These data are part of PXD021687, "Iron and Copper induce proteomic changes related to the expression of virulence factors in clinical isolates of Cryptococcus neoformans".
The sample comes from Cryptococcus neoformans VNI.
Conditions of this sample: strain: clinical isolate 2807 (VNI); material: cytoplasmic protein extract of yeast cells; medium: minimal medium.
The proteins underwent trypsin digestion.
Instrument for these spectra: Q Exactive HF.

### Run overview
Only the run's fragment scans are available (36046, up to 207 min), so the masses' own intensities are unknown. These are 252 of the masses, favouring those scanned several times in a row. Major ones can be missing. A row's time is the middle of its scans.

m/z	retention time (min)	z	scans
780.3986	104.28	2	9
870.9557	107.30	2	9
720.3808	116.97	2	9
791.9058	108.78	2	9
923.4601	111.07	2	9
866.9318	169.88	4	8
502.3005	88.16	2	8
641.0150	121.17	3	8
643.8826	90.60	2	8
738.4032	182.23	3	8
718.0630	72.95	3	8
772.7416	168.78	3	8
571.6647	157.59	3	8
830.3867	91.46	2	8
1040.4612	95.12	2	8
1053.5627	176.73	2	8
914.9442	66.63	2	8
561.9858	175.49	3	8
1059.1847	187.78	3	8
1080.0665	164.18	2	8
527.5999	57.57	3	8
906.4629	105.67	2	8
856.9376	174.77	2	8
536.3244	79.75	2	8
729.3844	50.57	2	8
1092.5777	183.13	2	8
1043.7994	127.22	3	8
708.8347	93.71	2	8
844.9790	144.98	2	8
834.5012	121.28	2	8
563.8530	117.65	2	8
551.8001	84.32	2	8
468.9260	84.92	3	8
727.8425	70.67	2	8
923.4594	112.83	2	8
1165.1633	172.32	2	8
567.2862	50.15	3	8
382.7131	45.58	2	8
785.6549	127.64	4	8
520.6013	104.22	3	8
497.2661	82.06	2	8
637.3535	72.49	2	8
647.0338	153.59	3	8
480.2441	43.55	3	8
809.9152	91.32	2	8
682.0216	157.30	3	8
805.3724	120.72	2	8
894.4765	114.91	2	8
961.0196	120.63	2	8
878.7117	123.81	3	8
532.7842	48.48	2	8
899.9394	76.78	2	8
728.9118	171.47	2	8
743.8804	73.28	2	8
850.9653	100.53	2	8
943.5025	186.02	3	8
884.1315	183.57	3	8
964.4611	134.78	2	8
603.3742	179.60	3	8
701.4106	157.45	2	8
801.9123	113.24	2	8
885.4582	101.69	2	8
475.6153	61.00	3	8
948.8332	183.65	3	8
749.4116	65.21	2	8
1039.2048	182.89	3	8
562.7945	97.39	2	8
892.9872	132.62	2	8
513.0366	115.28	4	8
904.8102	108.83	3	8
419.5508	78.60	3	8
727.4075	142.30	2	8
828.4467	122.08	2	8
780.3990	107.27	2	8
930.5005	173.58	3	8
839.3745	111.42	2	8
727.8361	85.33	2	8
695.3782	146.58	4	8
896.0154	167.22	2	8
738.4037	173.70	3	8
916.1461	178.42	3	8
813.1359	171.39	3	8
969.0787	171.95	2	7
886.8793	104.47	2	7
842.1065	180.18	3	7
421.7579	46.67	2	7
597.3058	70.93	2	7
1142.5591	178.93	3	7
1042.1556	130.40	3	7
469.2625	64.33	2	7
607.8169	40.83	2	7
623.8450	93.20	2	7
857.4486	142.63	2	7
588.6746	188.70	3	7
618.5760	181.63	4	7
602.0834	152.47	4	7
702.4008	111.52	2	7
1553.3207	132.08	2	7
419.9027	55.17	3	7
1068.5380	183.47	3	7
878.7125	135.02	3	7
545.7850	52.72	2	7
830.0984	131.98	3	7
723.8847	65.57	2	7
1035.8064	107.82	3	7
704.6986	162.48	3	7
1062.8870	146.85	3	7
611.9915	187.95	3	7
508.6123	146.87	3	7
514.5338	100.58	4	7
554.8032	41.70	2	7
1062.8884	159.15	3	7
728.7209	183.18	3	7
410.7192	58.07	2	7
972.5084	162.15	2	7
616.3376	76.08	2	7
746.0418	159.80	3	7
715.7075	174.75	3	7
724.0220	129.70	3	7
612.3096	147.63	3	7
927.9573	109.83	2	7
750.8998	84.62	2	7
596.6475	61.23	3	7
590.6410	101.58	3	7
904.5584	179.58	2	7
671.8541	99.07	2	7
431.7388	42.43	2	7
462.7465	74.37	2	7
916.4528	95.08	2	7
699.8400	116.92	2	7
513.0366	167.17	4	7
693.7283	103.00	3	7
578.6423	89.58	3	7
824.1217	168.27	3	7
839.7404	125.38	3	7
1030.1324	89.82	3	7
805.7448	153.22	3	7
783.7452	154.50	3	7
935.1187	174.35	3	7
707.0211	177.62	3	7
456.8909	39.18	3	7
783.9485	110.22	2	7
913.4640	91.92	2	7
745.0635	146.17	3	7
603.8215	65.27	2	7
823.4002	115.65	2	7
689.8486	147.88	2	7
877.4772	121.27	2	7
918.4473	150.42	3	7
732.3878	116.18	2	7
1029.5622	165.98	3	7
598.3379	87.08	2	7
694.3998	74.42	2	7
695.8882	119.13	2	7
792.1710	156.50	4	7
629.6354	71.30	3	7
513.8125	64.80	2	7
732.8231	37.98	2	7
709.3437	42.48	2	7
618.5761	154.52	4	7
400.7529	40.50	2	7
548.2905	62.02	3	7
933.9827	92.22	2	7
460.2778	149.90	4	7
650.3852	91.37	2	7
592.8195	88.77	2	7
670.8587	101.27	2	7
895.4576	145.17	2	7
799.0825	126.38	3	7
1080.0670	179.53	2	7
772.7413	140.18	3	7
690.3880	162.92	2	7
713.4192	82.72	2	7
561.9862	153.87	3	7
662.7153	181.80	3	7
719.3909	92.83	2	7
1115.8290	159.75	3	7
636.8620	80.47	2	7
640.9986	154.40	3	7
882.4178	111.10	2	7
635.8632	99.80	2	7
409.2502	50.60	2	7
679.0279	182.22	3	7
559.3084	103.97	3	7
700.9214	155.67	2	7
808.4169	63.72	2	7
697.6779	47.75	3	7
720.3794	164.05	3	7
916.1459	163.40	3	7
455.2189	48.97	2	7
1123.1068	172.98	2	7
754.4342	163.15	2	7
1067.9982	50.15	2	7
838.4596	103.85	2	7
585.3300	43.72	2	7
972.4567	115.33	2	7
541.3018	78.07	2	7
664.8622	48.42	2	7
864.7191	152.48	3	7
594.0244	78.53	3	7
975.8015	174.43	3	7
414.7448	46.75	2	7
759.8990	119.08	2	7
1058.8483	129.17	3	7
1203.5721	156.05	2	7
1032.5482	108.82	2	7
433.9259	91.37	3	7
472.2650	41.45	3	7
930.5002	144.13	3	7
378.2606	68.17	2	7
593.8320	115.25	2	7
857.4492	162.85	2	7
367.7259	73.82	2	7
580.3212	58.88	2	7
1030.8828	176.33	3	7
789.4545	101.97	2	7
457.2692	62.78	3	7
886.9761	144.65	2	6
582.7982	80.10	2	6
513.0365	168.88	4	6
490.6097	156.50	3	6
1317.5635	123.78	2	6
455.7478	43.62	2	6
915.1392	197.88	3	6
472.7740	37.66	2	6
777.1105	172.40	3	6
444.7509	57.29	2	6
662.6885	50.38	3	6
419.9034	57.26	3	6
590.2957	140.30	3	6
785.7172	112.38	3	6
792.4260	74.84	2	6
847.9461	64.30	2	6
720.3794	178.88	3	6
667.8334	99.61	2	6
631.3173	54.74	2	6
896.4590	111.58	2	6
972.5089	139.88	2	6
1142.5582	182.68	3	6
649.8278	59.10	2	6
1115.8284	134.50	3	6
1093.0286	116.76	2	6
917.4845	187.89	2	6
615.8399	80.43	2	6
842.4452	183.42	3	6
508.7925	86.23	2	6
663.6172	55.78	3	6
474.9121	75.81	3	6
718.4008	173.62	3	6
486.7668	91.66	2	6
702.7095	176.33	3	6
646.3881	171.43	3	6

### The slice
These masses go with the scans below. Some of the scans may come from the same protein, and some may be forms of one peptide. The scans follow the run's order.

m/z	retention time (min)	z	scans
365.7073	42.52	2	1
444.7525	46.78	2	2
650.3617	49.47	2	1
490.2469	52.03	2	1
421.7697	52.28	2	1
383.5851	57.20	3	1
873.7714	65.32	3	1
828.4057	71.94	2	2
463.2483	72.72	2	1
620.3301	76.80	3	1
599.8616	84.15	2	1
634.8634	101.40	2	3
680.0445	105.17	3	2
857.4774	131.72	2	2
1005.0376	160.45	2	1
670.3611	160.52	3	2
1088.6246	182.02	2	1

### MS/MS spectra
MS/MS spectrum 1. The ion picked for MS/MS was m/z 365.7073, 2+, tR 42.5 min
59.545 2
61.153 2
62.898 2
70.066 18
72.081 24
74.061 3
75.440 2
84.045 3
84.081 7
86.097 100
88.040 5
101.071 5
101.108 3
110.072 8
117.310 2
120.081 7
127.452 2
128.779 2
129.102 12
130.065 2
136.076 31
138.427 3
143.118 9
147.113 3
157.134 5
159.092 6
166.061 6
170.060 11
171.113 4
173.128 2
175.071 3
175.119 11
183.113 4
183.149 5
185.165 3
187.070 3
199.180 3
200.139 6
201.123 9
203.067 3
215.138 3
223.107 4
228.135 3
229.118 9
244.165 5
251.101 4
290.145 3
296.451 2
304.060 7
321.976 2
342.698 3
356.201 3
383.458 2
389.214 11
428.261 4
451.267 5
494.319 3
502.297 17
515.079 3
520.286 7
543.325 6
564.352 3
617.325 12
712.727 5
Peaks accounted for: -
Candidate sequences: none found

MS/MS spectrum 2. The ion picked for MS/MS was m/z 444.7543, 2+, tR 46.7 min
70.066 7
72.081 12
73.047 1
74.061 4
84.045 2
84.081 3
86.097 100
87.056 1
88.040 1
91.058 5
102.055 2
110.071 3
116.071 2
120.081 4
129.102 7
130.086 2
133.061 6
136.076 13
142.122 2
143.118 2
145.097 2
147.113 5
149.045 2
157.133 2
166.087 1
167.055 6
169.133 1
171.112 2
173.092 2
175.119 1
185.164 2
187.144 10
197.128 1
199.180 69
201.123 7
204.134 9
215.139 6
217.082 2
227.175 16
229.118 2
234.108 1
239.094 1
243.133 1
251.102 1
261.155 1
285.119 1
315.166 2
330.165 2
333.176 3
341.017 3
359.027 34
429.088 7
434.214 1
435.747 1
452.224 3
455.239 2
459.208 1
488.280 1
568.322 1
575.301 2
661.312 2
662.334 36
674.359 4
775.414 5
Peaks accounted for: 84.05 = immonium E-H2O; 84.08 = immonium K-NH3; 86.10 = immonium L/I; 102.06 = immonium E; 129.10 = y1-H2O; 130.09 = y1-NH3; 147.11 = y1; 199.18 = a2; 201.12 = int. IS; 204.13 = y2; 215.14 = int. EL-CO; 217.08 = int. SE; 227.18 = b2; 243.13 = int. EL; 315.17 = y3-H2O; 330.17 = int. ISE; 333.18 = y3; 435.75 = p-H2O²⁺; 459.21 = int. SELE; 575.30 = y5; 662.33 = y6; 775.41 = y7
Candidate sequences:
1. LISELEGK, 0.85
2. another sequence or form, 0.15

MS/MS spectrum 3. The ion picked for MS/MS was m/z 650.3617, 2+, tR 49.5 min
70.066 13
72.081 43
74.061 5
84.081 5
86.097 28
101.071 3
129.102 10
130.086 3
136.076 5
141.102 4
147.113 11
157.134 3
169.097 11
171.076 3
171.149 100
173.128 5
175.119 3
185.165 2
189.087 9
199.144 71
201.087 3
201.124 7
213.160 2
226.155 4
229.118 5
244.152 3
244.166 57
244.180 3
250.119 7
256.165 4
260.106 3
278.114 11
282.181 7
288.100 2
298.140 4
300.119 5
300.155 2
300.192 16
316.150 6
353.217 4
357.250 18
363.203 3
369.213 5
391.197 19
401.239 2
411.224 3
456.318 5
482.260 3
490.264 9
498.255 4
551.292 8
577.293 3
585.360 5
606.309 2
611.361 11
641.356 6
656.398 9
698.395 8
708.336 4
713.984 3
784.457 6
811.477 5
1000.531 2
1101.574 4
Peaks accounted for: 70.07 = immonium P; 72.08 = immonium V; 74.06 = immonium T; 84.08 = immonium K-NH3; 86.10 = immonium L/I; 101.07 = immonium Q; 129.10 = y1-H2O; 130.09 = y1-NH3; 147.11 = y1; 171.08 = int. TS-H2O; 171.15 = a2; 173.13 = int. VT-CO; 185.17 = int. VL-CO; 189.09 = int. TS; 199.14 = b2; 201.09 = int. AE; 201.12 = int. VT; 213.16 = int. VL; 226.16 = y2-H2O; 229.12 = int. EV; 244.17 = y2; 282.18 = b3-H2O; 300.16 = int. AEV; 300.19 = b3; 357.25 = y3; 369.21 = b4-H2O; 456.32 = y4; 498.26 = b5-H2O; 551.29 = y10²⁺; 585.36 = y5; 641.36 = p-H2O²⁺; 656.40 = y6; 784.46 = y7; 1000.53 = y9; 1101.57 = y10
Candidate sequences:
1. VVTSEQAEVLPK, 0.99

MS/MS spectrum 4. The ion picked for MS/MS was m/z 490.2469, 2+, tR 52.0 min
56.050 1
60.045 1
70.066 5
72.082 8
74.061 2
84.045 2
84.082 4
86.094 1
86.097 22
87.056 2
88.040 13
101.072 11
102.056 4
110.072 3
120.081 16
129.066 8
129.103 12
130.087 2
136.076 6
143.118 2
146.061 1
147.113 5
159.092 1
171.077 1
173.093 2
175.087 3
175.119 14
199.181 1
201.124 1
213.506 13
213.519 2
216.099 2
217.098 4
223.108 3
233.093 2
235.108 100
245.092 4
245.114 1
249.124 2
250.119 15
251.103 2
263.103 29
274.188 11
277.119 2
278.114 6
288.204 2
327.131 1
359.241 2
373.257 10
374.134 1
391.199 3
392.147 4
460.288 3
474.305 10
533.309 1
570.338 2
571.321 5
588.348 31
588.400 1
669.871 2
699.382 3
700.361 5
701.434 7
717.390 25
Peaks accounted for: 72.08 = immonium V; 74.06 = immonium T; 84.05 = immonium E-H2O; 87.06 = immonium N; 88.04 = a1; 102.06 = immonium E; 120.08 = immonium F; 175.12 = y1; 201.12 = int. TV; 216.10 = int. NT; 235.11 = a2; 245.09 = b2-H2O; 249.12 = int. FE-CO; 263.10 = b2; 274.19 = y2; 277.12 = int. FE; 373.26 = y3; 374.13 = b3-H2O; 392.15 = b3; 474.31 = y4; 570.34 = y5-H2O; 571.32 = y5-NH3; 588.35 = y5; 699.38 = y6-H2O; 700.36 = y6-NH3; 717.39 = y6
Candidate sequences:
1. DFENTVVR, 0.99

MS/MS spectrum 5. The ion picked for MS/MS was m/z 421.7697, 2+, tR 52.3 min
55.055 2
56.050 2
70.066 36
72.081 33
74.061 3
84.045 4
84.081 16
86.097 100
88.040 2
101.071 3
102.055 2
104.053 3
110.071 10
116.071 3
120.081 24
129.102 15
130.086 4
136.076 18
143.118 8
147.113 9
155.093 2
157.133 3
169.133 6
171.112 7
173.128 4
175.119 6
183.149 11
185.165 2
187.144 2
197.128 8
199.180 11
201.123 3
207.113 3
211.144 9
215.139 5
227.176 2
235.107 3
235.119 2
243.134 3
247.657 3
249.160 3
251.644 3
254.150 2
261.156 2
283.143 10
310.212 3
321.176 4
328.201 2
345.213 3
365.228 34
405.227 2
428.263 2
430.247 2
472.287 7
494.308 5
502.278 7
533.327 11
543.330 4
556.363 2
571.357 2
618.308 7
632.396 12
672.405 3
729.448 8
Peaks accounted for: 70.07 = immonium P; 72.08 = immonium V; 84.08 = immonium K-NH3; 86.10 = immonium L/I; 129.10 = y1-H2O; 130.09 = y1-NH3; 147.11 = y1; 169.13 = int. PV-CO; 183.15 = a2; 197.13 = int. PV; 211.14 = b2; 310.21 = b3; 321.18 = y3; 365.23 = y7²⁺; 533.33 = y5; 632.40 = y6; 729.45 = y7
Candidate sequences:
1. LPVLVSSK, 0.95

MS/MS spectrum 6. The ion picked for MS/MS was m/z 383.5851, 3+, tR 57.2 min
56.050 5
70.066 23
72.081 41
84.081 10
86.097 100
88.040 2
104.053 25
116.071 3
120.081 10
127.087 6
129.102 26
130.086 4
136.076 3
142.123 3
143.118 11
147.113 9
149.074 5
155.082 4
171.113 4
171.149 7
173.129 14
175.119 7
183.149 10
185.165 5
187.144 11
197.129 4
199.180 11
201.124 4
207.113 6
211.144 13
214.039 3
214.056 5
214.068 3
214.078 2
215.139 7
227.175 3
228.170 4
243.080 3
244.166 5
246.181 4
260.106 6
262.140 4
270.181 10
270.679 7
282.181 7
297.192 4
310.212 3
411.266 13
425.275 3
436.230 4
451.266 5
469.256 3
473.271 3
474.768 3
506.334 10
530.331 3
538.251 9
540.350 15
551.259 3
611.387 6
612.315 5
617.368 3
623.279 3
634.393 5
Peaks accounted for: 70.07 = immonium P; 84.08 = immonium K-NH3; 86.10 = immonium L/I; 129.10 = y1-H2O; 130.09 = y1-NH3; 147.11 = y1; 187.14 = a2; 197.13 = b2-H2O; 215.14 = b2; 244.17 = y2; 270.68 = y5²⁺; 282.18 = int. PLA; 297.19 = int. PAK; 310.21 = b3-H2O; 411.27 = y8²⁺; 425.28 = b4; 540.35 = y5; 611.39 = y6
Candidate sequences:
1. LTIPLAPAKPK, 0.99

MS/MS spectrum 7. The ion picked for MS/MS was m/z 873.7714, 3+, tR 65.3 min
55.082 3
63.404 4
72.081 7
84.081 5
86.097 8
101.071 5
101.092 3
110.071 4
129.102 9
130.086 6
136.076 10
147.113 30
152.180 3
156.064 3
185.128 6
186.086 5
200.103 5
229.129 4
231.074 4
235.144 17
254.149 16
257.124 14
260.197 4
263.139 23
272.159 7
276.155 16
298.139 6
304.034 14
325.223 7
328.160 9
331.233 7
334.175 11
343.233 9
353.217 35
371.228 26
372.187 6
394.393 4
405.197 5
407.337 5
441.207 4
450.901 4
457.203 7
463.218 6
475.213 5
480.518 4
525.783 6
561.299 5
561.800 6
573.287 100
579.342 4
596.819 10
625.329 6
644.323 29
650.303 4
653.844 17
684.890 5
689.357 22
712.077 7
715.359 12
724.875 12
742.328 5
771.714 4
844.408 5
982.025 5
Peaks accounted for: 72.08 = immonium V; 84.08 = immonium K-NH3; 86.10 = immonium L/I; 129.10 = y1-H2O; 130.09 = y1-NH3; 147.11 = y1; 185.13 = b2; 186.09 = int. GGA; 200.10 = int. GAA; 254.15 = b3-H2O; 257.12 = int. GGAA; 272.16 = b3; 276.16 = y2; 298.14 = int. PAE; 343.23 = a4; 353.22 = b4-H2O; 371.23 = b4; 405.20 = y3; 441.21 = int. PSGGAA; 573.29 = y5; 644.32 = y6; 715.36 = y7; 844.41 = y8
Candidate sequences:
1. LASVPSGGAAPAAAAGGAAAGGAAEAAPAEEK, 0.90

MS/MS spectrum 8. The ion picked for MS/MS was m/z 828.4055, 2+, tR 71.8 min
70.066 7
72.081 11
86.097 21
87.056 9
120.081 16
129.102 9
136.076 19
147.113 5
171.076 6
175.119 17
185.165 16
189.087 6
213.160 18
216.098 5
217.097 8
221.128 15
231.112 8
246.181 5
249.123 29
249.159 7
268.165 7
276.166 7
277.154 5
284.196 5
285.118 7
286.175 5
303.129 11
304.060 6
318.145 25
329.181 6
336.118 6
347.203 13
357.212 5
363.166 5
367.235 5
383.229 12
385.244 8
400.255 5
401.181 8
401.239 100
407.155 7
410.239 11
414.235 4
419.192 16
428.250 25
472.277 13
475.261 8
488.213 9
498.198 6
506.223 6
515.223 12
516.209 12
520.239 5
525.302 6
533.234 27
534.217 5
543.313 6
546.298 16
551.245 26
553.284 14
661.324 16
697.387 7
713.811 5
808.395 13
Peaks accounted for: 70.07 = immonium P; 86.10 = immonium L/I; 87.06 = immonium N; 120.08 = immonium F; 175.12 = y1; 221.13 = a2; 231.11 = b2-H2O; 249.12 = b2; 276.17 = y2; 285.12 = int. STN-H2O; 303.13 = int. STN; 318.15 = b3-H2O; 347.20 = y3; 419.19 = b4-H2O; 475.26 = y4; 533.23 = b5-H2O; 534.22 = b5-NH3; 546.30 = y5; 551.25 = b5; 553.28 = y10²⁺; 661.32 = y6; 808.40 = y7
Candidate sequences:
1. FTSTNPSLFDAQATR, 0.99

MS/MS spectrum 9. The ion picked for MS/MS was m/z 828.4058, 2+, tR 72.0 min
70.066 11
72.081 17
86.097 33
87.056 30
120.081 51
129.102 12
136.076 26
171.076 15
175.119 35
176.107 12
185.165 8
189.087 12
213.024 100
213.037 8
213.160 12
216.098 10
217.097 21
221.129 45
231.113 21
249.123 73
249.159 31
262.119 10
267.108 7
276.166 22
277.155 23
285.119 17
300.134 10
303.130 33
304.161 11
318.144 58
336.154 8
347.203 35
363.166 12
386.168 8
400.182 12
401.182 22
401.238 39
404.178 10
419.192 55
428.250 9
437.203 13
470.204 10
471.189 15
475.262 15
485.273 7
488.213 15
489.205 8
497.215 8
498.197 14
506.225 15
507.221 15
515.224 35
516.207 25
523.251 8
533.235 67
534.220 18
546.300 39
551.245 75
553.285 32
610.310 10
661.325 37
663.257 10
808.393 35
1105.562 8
Same precursor as scan 8 and at about the same time. Shared peaks include that scan's y1, y2, y3, y4, y5, y6, y7 and y10²⁺.
Peaks accounted for: 70.07 = immonium P; 86.10 = immonium L/I; 87.06 = immonium N; 120.08 = immonium F; 171.08 = int. TS-H2O; 175.12 = y1; 189.09 = int. TS; 216.10 = int. TN; 221.13 = a2; 231.11 = b2-H2O; 249.12 = b2; 276.17 = y2; 285.12 = int. STN-H2O; 303.13 = int. STN; 318.14 = b3-H2O; 336.15 = b3; 347.20 = y3; 386.17 = int. DAQA; 400.18 = int. STNP; 404.18 = int. TSTN; 419.19 = b4-H2O; 437.20 = b4; 475.26 = y4; 523.25 = a5; 533.24 = b5-H2O; 534.22 = b5-NH3; 546.30 = y5; 551.25 = b5; 553.29 = y10²⁺; 610.31 = y11²⁺; 661.33 = y6; 808.39 = y7; 1105.56 = y10
Candidate sequences:
1. FTSTNPSLFDAQATR, 0.99

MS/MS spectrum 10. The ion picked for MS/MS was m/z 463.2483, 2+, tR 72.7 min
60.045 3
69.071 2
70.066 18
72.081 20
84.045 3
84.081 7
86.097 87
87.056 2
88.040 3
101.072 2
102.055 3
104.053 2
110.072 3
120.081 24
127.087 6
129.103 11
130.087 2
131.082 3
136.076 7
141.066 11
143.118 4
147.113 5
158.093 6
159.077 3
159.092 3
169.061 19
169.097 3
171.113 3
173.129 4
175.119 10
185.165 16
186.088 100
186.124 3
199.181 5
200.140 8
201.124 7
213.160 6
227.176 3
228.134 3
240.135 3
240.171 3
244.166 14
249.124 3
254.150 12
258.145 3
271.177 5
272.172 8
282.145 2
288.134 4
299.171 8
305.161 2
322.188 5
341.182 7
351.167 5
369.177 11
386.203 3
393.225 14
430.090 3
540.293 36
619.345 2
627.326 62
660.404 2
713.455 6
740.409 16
Peaks accounted for: 60.05 = immonium S; 86.10 = immonium L/I; 87.06 = immonium N; 120.08 = immonium F; 158.09 = a2; 169.06 = b2-NH3; 173.13 = int. IS-CO; 175.12 = y1; 186.09 = b2; 200.14 = int. NI-CO; 201.12 = int. IS; 228.13 = int. NI; 271.18 = a3; 282.15 = b3-NH3; 299.17 = b3; 305.16 = y2-NH3; 322.19 = y2; 369.18 = b4-NH3; 386.20 = b4; 393.23 = y3; 540.29 = y4; 627.33 = y5; 740.41 = y6
Candidate sequences:
1. ANISFAFR, 0.99

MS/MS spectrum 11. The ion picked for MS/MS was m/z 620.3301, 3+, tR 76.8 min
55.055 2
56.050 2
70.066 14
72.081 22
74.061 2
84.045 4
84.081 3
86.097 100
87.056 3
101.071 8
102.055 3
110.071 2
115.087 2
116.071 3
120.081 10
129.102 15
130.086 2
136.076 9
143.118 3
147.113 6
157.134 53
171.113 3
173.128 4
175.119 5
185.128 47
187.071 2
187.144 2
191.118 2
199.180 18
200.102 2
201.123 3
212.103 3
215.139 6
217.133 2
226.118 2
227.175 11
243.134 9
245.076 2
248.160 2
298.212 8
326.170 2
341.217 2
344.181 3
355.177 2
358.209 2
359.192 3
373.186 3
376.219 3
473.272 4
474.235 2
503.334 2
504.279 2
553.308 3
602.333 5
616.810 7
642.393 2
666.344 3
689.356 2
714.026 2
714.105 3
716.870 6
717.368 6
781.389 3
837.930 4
Peaks accounted for: 72.08 = immonium V; 74.06 = y1²⁺; 84.05 = immonium E-H2O; 84.08 = immonium K-NH3; 86.10 = immonium L/I; 102.06 = immonium E; 129.10 = y1-H2O; 130.09 = y1-NH3; 147.11 = y1; 157.13 = a2; 173.13 = int. TV-CO; 185.13 = b2; 199.18 = int. LL-CO; 201.12 = int. TV; 215.14 = int. LE-CO; 227.18 = int. LL; 243.13 = int. LE; 245.08 = int. ED; 298.21 = b3; 326.17 = int. LET-H2O; 344.18 = int. LET; 503.33 = y4; 616.81 = y11²⁺; 666.34 = y12²⁺; 716.87 = y13²⁺; 717.37 = y13²⁺ 13C; 781.39 = y14²⁺; 837.93 = y15²⁺
Candidate sequences:
1. ALLETVGVEAEEDRLSK, 0.99

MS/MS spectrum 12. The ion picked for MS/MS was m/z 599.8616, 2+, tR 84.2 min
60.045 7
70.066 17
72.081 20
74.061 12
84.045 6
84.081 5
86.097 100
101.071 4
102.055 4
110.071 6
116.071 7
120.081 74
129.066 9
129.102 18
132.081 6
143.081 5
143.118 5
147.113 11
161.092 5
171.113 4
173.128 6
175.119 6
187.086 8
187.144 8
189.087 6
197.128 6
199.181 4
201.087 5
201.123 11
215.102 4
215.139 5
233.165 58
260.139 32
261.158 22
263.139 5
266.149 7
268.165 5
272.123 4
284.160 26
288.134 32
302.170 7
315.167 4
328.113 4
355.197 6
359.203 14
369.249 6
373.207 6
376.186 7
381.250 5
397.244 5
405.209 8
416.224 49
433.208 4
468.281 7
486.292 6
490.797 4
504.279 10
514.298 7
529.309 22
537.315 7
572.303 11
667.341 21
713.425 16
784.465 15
Peaks accounted for: 60.05 = immonium S; 70.07 = immonium P; 74.06 = immonium T; 86.10 = immonium L/I; 173.13 = a2; 175.12 = y1; 201.12 = b2; 268.17 = int. LGP; 284.16 = b3-H2O; 302.17 = b3; 355.20 = int. LGPS; 359.20 = y3; 369.25 = int. IALA; 373.21 = int. STIA; 397.24 = b4-H2O; 416.22 = y4; 468.28 = b5-H2O; 486.29 = b5; 490.80 = y10-H2O²⁺; 529.31 = y5; 713.43 = y7; 784.47 = y8
Candidate sequences:
1. LSTIALALGPSR, 0.99

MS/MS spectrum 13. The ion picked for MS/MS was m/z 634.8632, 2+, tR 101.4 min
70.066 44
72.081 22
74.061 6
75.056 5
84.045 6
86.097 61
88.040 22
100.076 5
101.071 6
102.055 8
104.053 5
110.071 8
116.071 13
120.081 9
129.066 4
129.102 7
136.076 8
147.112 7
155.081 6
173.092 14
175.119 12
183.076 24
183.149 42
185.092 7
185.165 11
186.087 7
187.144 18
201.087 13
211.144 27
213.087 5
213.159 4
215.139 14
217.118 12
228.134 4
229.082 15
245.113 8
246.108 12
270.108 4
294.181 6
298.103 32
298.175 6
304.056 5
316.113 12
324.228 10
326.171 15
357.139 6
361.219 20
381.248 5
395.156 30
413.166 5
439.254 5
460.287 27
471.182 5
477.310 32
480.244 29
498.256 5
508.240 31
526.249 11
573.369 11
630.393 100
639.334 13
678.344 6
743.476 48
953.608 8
Peaks accounted for: 70.07 = immonium P; 72.08 = immonium V; 84.05 = immonium E-H2O; 86.10 = immonium L/I; 88.04 = immonium D; 102.06 = a1; 173.09 = a2; 175.12 = y1; 183.08 = b2-H2O; 183.15 = int. PI-CO; 185.09 = int. DP-CO; 185.17 = int. IV-CO; 201.09 = b2; 211.14 = int. PI; 213.09 = int. DP; 213.16 = int. IV; 298.10 = b3-H2O; 316.11 = b3; 324.23 = int. PIL; 326.17 = int. DPI; 361.22 = y3; 381.25 = int. PILG; 395.16 = b4-H2O; 413.17 = b4; 439.25 = int. DPIL; 460.29 = y4; 477.31 = y9²⁺; 498.26 = a5; 508.24 = b5-H2O; 526.25 = b5; 573.37 = y5; 630.39 = y6; 639.33 = b6; 678.34 = b7-H2O; 743.48 = y7; 953.61 = y9
Candidate sequences:
1. EADPILGIVSVR, 0.99

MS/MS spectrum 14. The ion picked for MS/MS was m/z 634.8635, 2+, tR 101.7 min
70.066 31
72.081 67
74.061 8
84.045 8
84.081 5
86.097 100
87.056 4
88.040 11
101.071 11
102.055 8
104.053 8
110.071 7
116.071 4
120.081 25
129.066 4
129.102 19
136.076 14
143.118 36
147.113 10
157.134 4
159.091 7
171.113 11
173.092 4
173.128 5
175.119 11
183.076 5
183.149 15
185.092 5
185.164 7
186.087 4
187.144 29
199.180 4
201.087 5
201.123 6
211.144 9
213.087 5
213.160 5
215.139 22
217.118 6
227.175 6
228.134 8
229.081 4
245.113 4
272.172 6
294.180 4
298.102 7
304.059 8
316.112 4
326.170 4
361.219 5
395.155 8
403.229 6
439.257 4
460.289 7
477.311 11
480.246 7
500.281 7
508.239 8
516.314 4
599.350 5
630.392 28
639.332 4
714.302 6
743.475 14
The same precursor as scan 13 and at about the same time. The peaks in common include that scan's b3, b6, y1, y3, y4, y6, y7 and y9²⁺.
Peaks accounted for: 70.07 = immonium P; 72.08 = immonium V; 84.05 = immonium E-H2O; 86.10 = immonium L/I; 88.04 = immonium D; 102.06 = a1; 143.12 = int. LG-CO; 171.11 = int. LG; 173.09 = a2; 175.12 = y1; 183.08 = b2-H2O; 183.15 = int. PI-CO; 185.09 = int. DP-CO; 185.16 = int. IV-CO; 199.18 = int. IL-CO; 201.09 = b2; 211.14 = int. PI; 213.09 = int. DP; 213.16 = int. IV; 227.18 = int. IL; 298.10 = b3-H2O; 316.11 = b3; 326.17 = int. DPI; 361.22 = y3; 395.16 = b4-H2O; 439.26 = int. DPIL; 460.29 = y4; 477.31 = y9²⁺; 508.24 = b5-H2O; 630.39 = y6; 639.33 = b6; 743.48 = y7
Candidate sequences:
1. EADPILGIVSVR, 0.99

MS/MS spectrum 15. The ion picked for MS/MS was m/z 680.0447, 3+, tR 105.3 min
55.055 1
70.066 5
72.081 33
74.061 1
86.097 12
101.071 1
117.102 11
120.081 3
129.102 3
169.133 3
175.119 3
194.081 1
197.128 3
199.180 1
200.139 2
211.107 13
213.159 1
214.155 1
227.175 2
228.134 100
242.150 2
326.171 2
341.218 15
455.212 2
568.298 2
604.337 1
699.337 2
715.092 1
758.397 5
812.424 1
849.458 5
Peaks accounted for: 70.07 = immonium P; 72.08 = immonium V; 86.10 = immonium L/I; 101.07 = immonium Q; 169.13 = int. PV-CO; 175.12 = y1; 197.13 = int. PV; 200.14 = a2; 211.11 = b2-NH3; 214.16 = int. QI-CO; 228.13 = b2; 242.15 = int. QI; 326.17 = int. PVE; 341.22 = b3; 455.21 = int. PVEE; 568.30 = int. PVEEL; 604.34 = y15³⁺; 699.34 = int. PVEELM; 758.40 = y6; 849.46 = y14²⁺
Candidate sequences:
1. VQIPVEELMLKPNQMIR, 0.90

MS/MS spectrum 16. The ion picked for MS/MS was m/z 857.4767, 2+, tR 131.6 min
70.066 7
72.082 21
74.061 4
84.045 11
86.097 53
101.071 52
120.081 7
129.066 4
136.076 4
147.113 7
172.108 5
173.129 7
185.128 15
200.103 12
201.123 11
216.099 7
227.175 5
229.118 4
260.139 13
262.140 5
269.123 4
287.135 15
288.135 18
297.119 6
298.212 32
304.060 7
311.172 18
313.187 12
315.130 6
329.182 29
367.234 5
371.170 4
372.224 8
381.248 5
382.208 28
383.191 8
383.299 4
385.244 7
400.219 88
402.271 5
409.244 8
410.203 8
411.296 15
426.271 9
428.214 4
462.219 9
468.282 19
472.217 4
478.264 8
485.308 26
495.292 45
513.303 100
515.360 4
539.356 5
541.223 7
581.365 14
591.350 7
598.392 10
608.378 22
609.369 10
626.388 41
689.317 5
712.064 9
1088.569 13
Peaks accounted for: 70.07 = immonium P; 74.06 = immonium T; 84.05 = immonium E-H2O; 86.10 = immonium L/I; 101.07 = immonium Q; 147.11 = y1; 172.11 = int. QA-CO; 173.13 = a2; 185.13 = int. AL; 200.10 = int. QA; 201.12 = b2; 216.10 = int. SQ; 227.18 = int. LL; 262.14 = y2; 269.12 = int. SQA-H2O; 287.14 = int. SQA; 298.21 = int. ALL; 311.17 = b3-H2O; 313.19 = int. QAL; 329.18 = b3; 372.22 = a4; 382.21 = b4-H2O; 383.19 = b4-NH3; 400.22 = b4; 426.27 = int. QALL; 462.22 = y4; 485.31 = a5; 495.29 = b5-H2O; 513.30 = b5; 598.39 = a6; 608.38 = b6-H2O; 626.39 = b6; 1088.57 = y10
Candidate sequences:
1. LSQALLPAIMTLAEDK, 0.99

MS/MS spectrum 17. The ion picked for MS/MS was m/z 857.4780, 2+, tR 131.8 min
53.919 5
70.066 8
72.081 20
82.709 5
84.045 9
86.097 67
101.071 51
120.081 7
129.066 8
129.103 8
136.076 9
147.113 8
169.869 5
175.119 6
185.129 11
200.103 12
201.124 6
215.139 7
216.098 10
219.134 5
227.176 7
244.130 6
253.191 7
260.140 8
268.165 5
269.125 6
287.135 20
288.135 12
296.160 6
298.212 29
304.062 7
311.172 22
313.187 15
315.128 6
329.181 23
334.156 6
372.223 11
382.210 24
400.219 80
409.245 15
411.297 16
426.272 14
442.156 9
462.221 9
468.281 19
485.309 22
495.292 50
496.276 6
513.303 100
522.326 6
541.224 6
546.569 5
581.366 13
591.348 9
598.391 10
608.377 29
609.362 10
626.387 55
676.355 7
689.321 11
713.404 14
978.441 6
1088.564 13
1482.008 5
Same precursor as scan 16 and at about the same time. Recurring here: that scan's b2, b3, b4, b5, b6, y1, y4 and y10.
Peaks accounted for: 70.07 = immonium P; 84.05 = immonium E-H2O; 86.10 = immonium L/I; 101.07 = immonium Q; 129.10 = y1-H2O; 147.11 = y1; 185.13 = int. AL; 200.10 = int. QA; 201.12 = b2; 215.14 = int. TL; 216.10 = int. SQ; 227.18 = int. LL; 244.13 = y2-H2O; 269.13 = int. SQA-H2O; 287.14 = int. SQA; 298.21 = int. ALL; 311.17 = b3-H2O; 313.19 = int. QAL; 329.18 = b3; 372.22 = a4; 382.21 = b4-H2O; 400.22 = b4; 426.27 = int. QALL; 462.22 = y4; 485.31 = a5; 495.29 = b5-H2O; 496.28 = b5-NH3; 513.30 = b5; 598.39 = a6; 608.38 = b6-H2O; 609.36 = b6-NH3; 626.39 = b6; 676.36 = y6; 1088.56 = y10
Candidate sequences:
1. LSQALLPAIMTLAEDK, 0.99

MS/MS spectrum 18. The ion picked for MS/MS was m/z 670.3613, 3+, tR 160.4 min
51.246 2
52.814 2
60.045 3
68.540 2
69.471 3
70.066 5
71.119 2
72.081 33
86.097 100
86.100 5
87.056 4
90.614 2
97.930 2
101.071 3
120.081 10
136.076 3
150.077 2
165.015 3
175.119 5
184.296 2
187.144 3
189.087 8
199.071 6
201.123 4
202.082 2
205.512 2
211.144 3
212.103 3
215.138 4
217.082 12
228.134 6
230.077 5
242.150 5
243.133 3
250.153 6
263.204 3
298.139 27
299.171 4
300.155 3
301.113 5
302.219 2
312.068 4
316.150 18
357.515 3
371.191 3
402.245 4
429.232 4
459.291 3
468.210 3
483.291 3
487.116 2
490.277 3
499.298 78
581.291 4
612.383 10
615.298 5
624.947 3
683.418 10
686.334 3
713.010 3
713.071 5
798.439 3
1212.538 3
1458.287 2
Peaks accounted for: 70.07 = immonium P; 72.08 = immonium V; 86.10 = immonium L/I; 87.06 = immonium N; 175.12 = y1; 189.09 = a2; 199.07 = b2-H2O; 201.12 = int. TV; 202.08 = int. ND-CO; 211.14 = int. IP; 212.10 = int. PN; 217.08 = b2; 228.13 = int. LN; 230.08 = int. ND; 250.15 = y4²⁺; 298.14 = b3-H2O; 299.17 = int. ALN; 300.16 = int. LDA; 301.11 = int. AND; 316.15 = b3; 371.19 = int. LDAA; 402.25 = y3; 429.23 = b4; 499.30 = y4; 612.38 = y5; 615.30 = b6; 683.42 = y6; 686.33 = b7; 798.44 = y7
Candidate sequences:
1. DTVLDAALNLANDAIPNIR, 0.99

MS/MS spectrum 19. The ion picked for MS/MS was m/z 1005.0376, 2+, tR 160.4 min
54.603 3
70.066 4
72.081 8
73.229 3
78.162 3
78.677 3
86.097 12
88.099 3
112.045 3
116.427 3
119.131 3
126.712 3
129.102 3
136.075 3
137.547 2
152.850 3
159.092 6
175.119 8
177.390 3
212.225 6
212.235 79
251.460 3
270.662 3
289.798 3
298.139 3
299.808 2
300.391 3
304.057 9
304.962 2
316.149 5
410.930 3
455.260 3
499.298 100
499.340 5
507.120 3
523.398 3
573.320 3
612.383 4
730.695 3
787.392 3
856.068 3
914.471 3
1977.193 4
Same neutral mass as scan 18, in a different charge state and at about the same time. The peaks in common include that scan's b3, y1, y4 and y5.
Peaks accounted for: 70.07 = immonium P; 72.08 = immonium V; 86.10 = immonium L/I; 175.12 = y1; 298.14 = b3-H2O; 316.15 = b3; 499.30 = y4; 612.38 = y5
Candidate sequences:
1. DTVLDAALNLANDAIPNIR, 0.60
2. another sequence or form, 0.40

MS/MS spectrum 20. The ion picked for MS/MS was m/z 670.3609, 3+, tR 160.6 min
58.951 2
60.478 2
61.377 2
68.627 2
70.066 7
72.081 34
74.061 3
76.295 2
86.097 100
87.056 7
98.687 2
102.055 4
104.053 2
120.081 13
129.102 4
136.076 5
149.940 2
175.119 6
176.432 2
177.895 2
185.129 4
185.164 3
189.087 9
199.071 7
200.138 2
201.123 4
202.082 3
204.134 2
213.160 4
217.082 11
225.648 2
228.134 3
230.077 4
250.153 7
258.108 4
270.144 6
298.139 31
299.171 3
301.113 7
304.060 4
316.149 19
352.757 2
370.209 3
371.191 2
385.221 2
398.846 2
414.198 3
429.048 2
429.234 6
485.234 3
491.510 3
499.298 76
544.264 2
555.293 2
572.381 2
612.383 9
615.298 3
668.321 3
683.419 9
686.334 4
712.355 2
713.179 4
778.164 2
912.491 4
The same precursor as scan 18 and at about the same time. Recurring here: scan 18's b4, b6, b7, y1, y4, y4²⁺, y5 and y6.
Peaks accounted for: 70.07 = immonium P; 72.08 = immonium V; 74.06 = immonium T; 86.10 = immonium L/I; 87.06 = immonium N; 175.12 = y1; 185.13 = int. AL; 185.16 = int. VL-CO; 189.09 = a2; 199.07 = b2-H2O; 200.14 = int. LN-CO; 201.12 = int. TV; 202.08 = int. ND-CO; 213.16 = int. VL; 217.08 = b2; 228.13 = int. LN; 230.08 = int. ND; 250.15 = y4²⁺; 258.11 = int. DAA; 298.14 = b3-H2O; 299.17 = int. ALN; 301.11 = int. AND; 316.15 = b3; 370.21 = int. AALN; 371.19 = int. LDAA; 385.22 = y3-NH3; 414.20 = int. LAND; 429.23 = b4; 499.30 = y4; 544.26 = b5; 612.38 = y5; 615.30 = b6; 668.32 = b7-H2O; 683.42 = y6; 686.33 = b7; 912.49 = y8
Candidate sequences:
1. DTVLDAALNLANDAIPNIR, 0.99

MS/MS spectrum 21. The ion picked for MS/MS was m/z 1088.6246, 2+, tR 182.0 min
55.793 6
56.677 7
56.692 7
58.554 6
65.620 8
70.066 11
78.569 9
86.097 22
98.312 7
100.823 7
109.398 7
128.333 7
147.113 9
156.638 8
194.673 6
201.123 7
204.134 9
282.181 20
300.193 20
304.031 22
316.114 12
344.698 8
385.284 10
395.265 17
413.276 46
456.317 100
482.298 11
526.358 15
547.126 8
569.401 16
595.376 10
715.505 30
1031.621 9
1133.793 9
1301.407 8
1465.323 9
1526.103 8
Peaks accounted for: 70.07 = immonium P; 86.10 = immonium L/I; 147.11 = y1; 201.12 = b2; 282.18 = b3-H2O; 300.19 = b3; 395.27 = b4-H2O; 413.28 = b4; 456.32 = y4; 526.36 = b5; 569.40 = y5; 595.38 = b6-H2O
Candidate sequences:
1. ISVLLSAQDLEQYFLPIVK, 0.90

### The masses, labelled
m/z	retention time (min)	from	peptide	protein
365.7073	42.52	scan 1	not assigned	-
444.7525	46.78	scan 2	LISELEGK	Large subunit acidic ribosomal protein P2 (J9VNN9)
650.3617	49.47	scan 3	VVTSEQAEVLPK	C2 domain-containing protein (J9VEZ2)
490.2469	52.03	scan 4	DFENTVVR	C2 domain-containing protein (J9VEZ2)
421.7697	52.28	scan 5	LPVLVSSK	C2 domain-containing protein (J9VEZ2)
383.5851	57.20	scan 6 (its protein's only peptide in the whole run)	LTIPLAPAKPK	Ubiquitin-activating enzyme E1-like (J9VS24) (rests on one peptide)
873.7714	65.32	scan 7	LASVPSGGAAPAAAAGGAAAGGAAEAAPAEEK	Large subunit acidic ribosomal protein P2 (J9VNN9)
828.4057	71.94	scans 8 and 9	FTSTNPSLFDAQATR	C2 domain-containing protein (J9VEZ2)
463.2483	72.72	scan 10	ANISFAFR	C2 domain-containing protein (J9VEZ2)
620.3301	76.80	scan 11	ALLETVGVEAEEDRLSK	Large subunit acidic ribosomal protein P2 (J9VNN9)
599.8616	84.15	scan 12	LSTIALALGPSR	Protein phosphatase 2 (Formerly 2A), regulatory subunit A (J9W0H1)
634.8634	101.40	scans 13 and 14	EADPILGIVSVR	C2 domain-containing protein (J9VEZ2)
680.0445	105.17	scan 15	VQIPVEELMLKPNQMIR	C2 domain-containing protein (J9VEZ2)
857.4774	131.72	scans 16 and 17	LSQALLPAIMTLAEDK	Protein phosphatase 2 (Formerly 2A), regulatory subunit A (J9W0H1)
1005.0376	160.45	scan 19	DTVLDAALNLANDAIPNIR (uncertain)	Protein phosphatase 2 (Formerly 2A), regulatory subunit A (J9W0H1), if the peptide is right
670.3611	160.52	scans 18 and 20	DTVLDAALNLANDAIPNIR	Protein phosphatase 2 (Formerly 2A), regulatory subunit A (J9W0H1)
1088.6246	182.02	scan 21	ISVLLSAQDLEQYFLPIVK	Protein phosphatase 2 (Formerly 2A), regulatory subunit A (J9W0H1)

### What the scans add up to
- Scans 2, 7 and 11: 3 peptides of Large subunit acidic ribosomal protein P2 (CNAG_05762, J9VNN9). These scans cover residues 25-49 and 62-93 of its 111 residues.
- Scans 3, 4, 5, 8, 9, 10, 13, 14 and 15: 7 peptides of C2 domain-containing protein (CNAG_00522, J9VEZ2). These scans cover residues 565-581, 754-761, 771-782, 808-815, 840-854, 857-868 and 938-945 of its 1082 residues.
- Scans 12, 16, 17, 18, 20 and 21: 4 peptides of Protein phosphatase 2 (Formerly 2A), regulatory subunit A (CNAG_07914, J9W0H1). These scans cover residues 33-44, 113-131, 399-414 and 518-536 of its 604 residues. Scan 19 may belong here too.